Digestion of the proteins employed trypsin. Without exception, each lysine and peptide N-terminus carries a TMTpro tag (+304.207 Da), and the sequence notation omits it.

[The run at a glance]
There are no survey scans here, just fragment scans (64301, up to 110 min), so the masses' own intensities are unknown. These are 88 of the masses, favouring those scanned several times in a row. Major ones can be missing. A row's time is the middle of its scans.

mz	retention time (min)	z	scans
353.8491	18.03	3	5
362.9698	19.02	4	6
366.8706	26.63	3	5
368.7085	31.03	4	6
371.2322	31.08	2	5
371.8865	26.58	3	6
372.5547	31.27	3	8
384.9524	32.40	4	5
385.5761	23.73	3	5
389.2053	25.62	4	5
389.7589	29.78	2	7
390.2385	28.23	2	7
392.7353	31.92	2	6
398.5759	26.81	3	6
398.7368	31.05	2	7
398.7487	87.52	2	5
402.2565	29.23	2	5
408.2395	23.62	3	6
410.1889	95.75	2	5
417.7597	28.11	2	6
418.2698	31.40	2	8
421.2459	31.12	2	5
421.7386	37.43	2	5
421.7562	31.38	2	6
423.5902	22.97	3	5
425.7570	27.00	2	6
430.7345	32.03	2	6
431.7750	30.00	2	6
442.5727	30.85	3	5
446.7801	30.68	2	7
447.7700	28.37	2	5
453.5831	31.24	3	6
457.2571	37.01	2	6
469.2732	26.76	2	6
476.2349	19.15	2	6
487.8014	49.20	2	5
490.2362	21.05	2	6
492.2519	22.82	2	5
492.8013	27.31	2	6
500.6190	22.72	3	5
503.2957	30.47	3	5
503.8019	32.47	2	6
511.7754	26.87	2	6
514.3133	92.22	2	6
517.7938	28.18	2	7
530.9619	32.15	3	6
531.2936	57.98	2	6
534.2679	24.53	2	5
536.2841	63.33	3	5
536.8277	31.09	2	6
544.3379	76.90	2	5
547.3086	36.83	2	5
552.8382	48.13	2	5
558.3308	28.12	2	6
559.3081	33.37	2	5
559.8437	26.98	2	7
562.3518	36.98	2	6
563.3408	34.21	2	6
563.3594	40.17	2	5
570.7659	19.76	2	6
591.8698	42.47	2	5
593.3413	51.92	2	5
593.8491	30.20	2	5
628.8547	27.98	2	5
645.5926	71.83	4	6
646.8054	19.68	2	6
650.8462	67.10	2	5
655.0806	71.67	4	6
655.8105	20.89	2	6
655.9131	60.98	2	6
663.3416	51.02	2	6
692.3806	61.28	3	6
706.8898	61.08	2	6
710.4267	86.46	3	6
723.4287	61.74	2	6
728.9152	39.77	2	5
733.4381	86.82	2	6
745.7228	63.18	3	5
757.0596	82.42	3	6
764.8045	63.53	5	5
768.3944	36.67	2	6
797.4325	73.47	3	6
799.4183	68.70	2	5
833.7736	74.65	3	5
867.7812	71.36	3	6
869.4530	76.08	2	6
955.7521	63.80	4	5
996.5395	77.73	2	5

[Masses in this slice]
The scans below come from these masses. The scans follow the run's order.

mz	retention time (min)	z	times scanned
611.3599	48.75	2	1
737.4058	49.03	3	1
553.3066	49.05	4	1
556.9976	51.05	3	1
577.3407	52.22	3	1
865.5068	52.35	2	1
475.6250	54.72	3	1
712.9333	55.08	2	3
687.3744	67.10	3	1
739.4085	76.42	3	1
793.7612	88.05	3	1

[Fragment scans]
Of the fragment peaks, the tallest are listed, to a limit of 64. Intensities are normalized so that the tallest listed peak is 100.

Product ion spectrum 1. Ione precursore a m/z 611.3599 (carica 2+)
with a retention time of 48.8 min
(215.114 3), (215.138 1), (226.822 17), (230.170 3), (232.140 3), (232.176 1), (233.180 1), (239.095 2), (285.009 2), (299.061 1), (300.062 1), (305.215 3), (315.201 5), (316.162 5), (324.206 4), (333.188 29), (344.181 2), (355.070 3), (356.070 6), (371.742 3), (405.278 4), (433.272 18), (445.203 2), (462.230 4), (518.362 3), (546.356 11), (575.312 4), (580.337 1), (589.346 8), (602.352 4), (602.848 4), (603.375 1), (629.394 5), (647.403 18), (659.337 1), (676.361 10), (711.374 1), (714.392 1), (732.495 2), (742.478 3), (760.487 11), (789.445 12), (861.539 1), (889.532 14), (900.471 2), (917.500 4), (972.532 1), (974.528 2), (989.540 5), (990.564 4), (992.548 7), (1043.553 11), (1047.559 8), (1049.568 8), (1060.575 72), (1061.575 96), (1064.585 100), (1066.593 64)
Candidates, best first:
1) QITIETGR (99%)
Fragment assignments: {"y2-NH3": 215.114, "y2": 232.140, "intact tag": 305.215, "y3-NH3": 316.162, "y3": 333.188, "int(TIE)": 344.181, "a1": 405.278, "b1": 433.272, "y4-NH3": 445.203, "y4": 462.230, "a2": 518.362, "b2": 546.356, "y5": 575.312, "prec-H2O++": 602.352, "prec-NH3++": 602.848, "b3-H2O": 629.394, "b3": 647.403, "y6-NH3": 659.337, "y6": 676.361, "a4": 732.495, "b4-H2O": 742.478, "b4": 760.487, "y7": 789.445, "a5": 861.539, "b5": 889.532}

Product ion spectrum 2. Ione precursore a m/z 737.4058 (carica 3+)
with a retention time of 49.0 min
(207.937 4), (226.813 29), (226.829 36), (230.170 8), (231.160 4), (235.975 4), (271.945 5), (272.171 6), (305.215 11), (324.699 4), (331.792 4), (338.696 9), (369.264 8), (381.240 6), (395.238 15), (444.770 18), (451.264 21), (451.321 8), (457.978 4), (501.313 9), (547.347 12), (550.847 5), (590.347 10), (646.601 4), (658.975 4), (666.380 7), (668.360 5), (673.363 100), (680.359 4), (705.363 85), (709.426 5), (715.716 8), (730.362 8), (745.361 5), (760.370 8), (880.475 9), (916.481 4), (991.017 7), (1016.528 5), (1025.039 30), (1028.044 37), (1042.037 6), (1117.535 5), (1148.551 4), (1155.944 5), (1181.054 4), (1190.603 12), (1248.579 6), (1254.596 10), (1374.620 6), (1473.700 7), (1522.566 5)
Candidates, best first:
1) KVGAEVEEGHDYIR (90%)
Fragment assignments: {"intact tag": 305.215, "b1++": 369.264, "y3": 451.264, "b5++": 547.347, "y6": 760.370, "b11++": 880.475, "y9": 1117.535, "y12": 1374.620, "y13": 1473.700}

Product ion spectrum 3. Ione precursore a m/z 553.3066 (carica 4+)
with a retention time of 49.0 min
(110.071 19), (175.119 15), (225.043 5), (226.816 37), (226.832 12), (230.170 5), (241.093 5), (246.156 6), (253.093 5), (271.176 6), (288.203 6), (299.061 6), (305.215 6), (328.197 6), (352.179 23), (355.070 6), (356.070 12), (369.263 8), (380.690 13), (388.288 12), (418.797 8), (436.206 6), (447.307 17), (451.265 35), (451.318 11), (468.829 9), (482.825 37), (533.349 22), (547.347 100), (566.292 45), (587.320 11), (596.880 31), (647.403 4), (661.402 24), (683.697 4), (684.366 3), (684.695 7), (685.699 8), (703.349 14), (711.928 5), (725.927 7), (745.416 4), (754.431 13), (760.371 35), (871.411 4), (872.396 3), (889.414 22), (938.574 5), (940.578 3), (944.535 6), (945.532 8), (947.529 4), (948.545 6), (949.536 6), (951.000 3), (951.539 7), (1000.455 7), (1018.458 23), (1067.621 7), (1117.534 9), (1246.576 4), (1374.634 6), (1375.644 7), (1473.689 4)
Same neutral mass as scan 2, at another charge and at about the same time. The peaks in common include scan 2's b1++, b5++, y3, y6, y9, y12 and y13.
Candidates, best first:
1) KVGAEVEEGHDYIR (99%)
Fragment assignments: {"imm(H)": 110.071, "y1": 175.119, "int(HD)": 253.093, "y2-NH3": 271.176, "y2": 288.203, "intact tag": 305.215, "y5++": 352.179, "b1++": 369.263, "y6++": 380.690, "b2++": 418.797, "y7-H2O++": 436.206, "b3++": 447.307, "y3": 451.265, "b4++": 482.825, "b5++": 547.347, "y4": 566.292, "b11+++": 587.320, "b6++": 596.880, "b7++": 661.402, "y5": 703.349, "b8++": 725.927, "b9++": 754.431, "y6": 760.371, "y7-H2O": 871.411, "y7-NH3": 872.396, "y7": 889.414, "y8-H2O": 1000.455, "y8": 1018.458, "y9": 1117.534, "y10": 1246.576, "y12": 1374.634, "y12 isotope": 1375.644, "y13": 1473.689}

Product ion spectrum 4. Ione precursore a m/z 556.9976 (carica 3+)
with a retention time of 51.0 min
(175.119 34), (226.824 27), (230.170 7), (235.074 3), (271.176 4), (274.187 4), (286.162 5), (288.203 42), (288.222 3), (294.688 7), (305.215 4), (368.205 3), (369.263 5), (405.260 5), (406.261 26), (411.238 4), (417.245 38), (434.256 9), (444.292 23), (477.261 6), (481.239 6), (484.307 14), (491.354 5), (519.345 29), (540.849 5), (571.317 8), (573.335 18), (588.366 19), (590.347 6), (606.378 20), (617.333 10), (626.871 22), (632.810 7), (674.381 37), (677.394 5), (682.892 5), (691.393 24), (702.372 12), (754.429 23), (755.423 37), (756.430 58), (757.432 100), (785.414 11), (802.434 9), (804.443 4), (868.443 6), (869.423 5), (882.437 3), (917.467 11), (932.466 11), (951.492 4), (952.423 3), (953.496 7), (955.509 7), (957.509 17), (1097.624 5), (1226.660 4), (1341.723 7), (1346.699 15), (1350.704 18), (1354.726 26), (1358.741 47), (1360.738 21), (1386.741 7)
Candidates, best first:
1) KTELGDELR (99%)
Fragment assignments: {"y1": 175.119, "y2-NH3": 271.176, "y2": 288.203, "intact tag": 305.215, "b1++": 369.263, "y3": 417.245, "b3++": 484.307, "b4++": 540.849, "b6++": 626.871, "b7++": 691.393, "y6": 702.372, "y8": 932.466}

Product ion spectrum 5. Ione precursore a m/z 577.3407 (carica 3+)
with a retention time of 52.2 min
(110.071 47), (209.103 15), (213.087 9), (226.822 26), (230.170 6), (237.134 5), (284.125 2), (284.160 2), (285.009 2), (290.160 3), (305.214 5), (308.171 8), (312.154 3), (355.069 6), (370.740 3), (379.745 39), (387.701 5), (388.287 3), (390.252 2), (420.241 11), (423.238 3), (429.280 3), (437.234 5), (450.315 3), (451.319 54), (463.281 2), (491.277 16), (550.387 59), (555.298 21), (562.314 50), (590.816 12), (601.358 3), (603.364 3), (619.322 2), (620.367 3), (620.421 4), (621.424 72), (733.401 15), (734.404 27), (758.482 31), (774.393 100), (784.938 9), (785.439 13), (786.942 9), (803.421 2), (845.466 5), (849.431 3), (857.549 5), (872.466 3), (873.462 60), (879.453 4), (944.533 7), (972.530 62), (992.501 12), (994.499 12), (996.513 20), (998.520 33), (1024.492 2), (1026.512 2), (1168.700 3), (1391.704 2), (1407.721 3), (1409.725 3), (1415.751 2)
Candidates, best first:
1) GEAPDVVHAVK (99%)
Fragment assignments: {"imm(H)": 110.071, "int(HA)": 209.103, "int(PD)": 213.087, "int(VH)": 237.134, "int(APD)": 284.125, "intact tag": 305.214, "int(VHA)": 308.171, "int(PDV)": 312.154, "y4++": 379.745, "y5++": 429.280, "y1": 451.319, "a2": 463.281, "b2": 491.277, "y2": 550.387, "b8++": 555.298, "b3": 562.314, "b9++": 590.816, "int(PDVVHA)": 619.322, "y9++": 620.367, "y3": 621.424, "y4": 758.482, "b5": 774.393, "a6": 845.466, "y5": 857.549, "b6": 873.462, "a7": 944.533, "b7": 972.530, "y8": 1168.700}

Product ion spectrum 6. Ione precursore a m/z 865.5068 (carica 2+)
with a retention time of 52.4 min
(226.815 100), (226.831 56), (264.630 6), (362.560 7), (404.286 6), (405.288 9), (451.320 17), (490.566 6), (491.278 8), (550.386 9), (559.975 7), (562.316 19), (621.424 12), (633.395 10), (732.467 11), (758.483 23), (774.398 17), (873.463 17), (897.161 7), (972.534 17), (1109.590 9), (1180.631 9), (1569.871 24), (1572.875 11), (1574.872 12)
Same neutral mass as scan 5, in a different charge state and at about the same time. Recurring here: that scan's b3, b5, b6, b7, y1, y2, y3 and y4.
Candidates, best first:
1) GEAPDVVHAVK (99%)
Fragment assignments: {"y1": 451.320, "b2": 491.278, "y2": 550.386, "b3": 562.316, "y3": 621.424, "y4": 758.483, "b5": 774.398, "b6": 873.463, "b7": 972.534, "b8": 1109.590, "b9": 1180.631}

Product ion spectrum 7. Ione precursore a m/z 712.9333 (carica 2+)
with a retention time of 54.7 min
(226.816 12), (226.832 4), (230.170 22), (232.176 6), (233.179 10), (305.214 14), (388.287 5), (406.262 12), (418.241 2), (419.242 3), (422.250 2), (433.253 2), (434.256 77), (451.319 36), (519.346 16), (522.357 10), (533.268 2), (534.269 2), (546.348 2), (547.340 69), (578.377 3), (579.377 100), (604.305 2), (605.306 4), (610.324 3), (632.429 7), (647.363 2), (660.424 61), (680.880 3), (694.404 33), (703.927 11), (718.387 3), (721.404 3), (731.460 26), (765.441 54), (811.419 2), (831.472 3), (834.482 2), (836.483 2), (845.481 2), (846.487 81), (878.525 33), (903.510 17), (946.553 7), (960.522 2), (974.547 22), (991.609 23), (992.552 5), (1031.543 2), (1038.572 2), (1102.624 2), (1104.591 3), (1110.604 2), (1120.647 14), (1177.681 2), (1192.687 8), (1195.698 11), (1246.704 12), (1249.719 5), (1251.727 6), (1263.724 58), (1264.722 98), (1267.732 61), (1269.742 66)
Candidates, best first:
1) EIIADGAK (99%)
Fragment assignments: {"intact tag": 305.214, "a1": 406.262, "b1": 434.256, "y1": 451.319, "a2": 519.346, "y2": 522.357, "b2": 547.340, "y3": 579.377, "a3": 632.429, "b3": 660.424, "y4": 694.404, "prec-H2O++": 703.927, "b4": 731.460, "y5": 765.441, "b5": 846.487, "y6": 878.525, "b6": 903.510, "a7": 946.553, "b7": 974.547, "y7": 991.609}

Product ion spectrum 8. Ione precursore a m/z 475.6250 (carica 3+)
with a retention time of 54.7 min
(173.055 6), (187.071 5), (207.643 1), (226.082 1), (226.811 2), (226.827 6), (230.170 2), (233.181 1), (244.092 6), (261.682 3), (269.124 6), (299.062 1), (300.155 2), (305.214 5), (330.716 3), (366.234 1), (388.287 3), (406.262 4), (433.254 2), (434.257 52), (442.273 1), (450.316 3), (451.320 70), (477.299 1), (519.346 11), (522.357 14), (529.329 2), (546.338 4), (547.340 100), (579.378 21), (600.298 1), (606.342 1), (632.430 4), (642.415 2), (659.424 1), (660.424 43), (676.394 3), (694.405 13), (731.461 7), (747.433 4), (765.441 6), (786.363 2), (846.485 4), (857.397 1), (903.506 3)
Same neutral mass as scan 7, at another charge and at about the same time. The peaks in common include scan 7's b4, b5, b6, y1, y2, y3, y4 and y5.
Candidates, best first:
1) EIIADGAK (99%)
Fragment assignments: {"int(DG)": 173.055, "int(AD)": 187.071, "int(ADG)": 244.092, "y2++": 261.682, "int(IAD)": 300.155, "intact tag": 305.214, "a1": 406.262, "b1": 434.257, "y1": 451.320, "a2": 519.346, "y2": 522.357, "b2-H2O": 529.329, "b2": 547.340, "y3": 579.378, "a3": 632.430, "b3-H2O": 642.415, "b3": 660.424, "y4-H2O": 676.394, "y4": 694.405, "b4": 731.461, "y5-H2O": 747.433, "y5": 765.441, "b5": 846.485, "b6": 903.506}

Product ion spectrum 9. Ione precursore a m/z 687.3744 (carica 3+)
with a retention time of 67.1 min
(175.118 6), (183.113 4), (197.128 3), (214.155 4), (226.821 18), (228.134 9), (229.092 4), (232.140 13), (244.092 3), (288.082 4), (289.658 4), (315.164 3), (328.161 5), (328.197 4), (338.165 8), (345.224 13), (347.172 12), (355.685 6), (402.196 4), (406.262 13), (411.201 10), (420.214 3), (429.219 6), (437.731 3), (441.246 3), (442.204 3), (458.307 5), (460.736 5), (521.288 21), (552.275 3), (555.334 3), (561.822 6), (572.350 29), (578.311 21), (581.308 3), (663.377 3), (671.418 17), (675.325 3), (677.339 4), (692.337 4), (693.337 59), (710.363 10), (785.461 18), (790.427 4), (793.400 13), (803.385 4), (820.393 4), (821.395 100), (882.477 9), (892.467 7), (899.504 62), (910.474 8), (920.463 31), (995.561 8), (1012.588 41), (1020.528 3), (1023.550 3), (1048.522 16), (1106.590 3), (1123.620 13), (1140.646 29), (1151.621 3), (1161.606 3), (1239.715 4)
Candidates, best first:
1) TDGDQVQINNVNILGR (99%)
Fragment assignments: {"y1": 175.118, "int(QV)": 228.134, "int(NN)": 229.092, "y2": 232.140, "int(DQ)": 244.092, "int(DGD)": 288.082, "int(NNV)": 328.161, "y3-NH3": 328.197, "y3": 345.224, "b1": 406.262, "int(INNV)": 441.246, "int(NNVN)": 442.204, "y4": 458.307, "b2": 521.288, "y5": 572.350, "b3": 578.311, "y6": 671.418, "b4-H2O": 675.325, "b4": 693.337, "y7": 785.461, "a5": 793.400, "b5-H2O": 803.385, "b5": 821.395, "y8-NH3": 882.477, "a6": 892.467, "y8": 899.504, "b6": 920.463, "y9-NH3": 995.561, "y9": 1012.588, "a7": 1020.528, "b7": 1048.522, "y10-NH3": 1123.620, "y10": 1140.646, "b8": 1161.606, "y11": 1239.715}

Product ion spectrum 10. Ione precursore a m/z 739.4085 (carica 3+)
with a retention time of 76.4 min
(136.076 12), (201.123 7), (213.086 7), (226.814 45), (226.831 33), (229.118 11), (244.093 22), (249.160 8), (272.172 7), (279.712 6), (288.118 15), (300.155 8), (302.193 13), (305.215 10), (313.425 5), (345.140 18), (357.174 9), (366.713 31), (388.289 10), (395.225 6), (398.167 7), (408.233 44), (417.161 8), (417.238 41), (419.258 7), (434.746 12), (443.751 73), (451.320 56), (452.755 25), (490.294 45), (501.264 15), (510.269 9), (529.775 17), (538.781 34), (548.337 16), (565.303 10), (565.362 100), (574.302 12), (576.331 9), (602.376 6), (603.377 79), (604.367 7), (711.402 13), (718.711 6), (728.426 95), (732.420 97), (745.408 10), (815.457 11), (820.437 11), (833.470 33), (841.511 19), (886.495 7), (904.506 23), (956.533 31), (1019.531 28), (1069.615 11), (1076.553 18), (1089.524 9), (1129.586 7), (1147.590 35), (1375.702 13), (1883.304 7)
Candidates, best first:
1) NAIETADGALDLYNK (99%)
Fragment assignments: {"imm(Y)": 136.076, "int(LD-CO)": 201.123, "int(LD)": 229.118, "int(ADG)": 244.093, "int(TAD)": 288.118, "int(ALD)": 300.155, "intact tag": 305.215, "int(TADG)": 345.140, "int(DGAL)": 357.174, "int(ETAD)": 417.161, "b1": 419.258, "y1": 451.320, "b2": 490.294, "y2-NH3": 548.337, "y2": 565.362, "b3": 603.377, "y3-NH3": 711.402, "y3": 728.426, "b4": 732.420, "b5-H2O": 815.457, "b5": 833.470, "y4": 841.511, "b6-H2O": 886.495, "b6": 904.506, "y5": 956.533, "b7": 1019.531, "y6": 1069.615, "b8": 1076.553, "b9-H2O": 1129.586, "b9": 1147.590, "b11": 1375.702}

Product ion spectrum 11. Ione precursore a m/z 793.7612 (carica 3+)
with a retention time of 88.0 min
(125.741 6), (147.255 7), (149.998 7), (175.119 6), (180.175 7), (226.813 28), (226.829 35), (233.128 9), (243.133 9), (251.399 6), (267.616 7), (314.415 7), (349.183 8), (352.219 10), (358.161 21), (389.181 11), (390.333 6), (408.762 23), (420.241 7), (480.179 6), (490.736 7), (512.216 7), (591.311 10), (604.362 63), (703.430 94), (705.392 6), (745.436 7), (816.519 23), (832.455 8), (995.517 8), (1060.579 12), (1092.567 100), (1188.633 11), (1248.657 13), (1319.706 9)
Candidates, best first:
1) DIAVLEDAGVPYQLLESSR (99%)
Fragment assignments: {"y1": 175.119, "int(LE)": 243.133, "y3": 349.183, "int(LED)": 358.161, "int(PYQ)": 389.181, "b1": 420.241, "y5": 591.311, "b3": 604.362, "b4": 703.430, "b5": 816.519, "y7": 832.455, "y8": 995.517, "b7": 1060.579, "y9": 1092.567, "b9": 1188.633, "y11": 1248.657, "y12": 1319.706}

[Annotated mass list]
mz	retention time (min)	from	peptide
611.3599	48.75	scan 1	QITIETGR
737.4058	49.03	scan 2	KVGAEVEEGHDYIR
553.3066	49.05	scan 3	KVGAEVEEGHDYIR
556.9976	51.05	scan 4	KTELGDELR
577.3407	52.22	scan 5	GEAPDVVHAVK
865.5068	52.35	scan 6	GEAPDVVHAVK
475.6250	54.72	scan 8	EIIADGAK
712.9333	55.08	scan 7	EIIADGAK
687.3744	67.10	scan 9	TDGDQVQINNVNILGR
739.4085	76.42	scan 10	NAIETADGALDLYNK
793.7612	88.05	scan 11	DIAVLEDAGVPYQLLESSR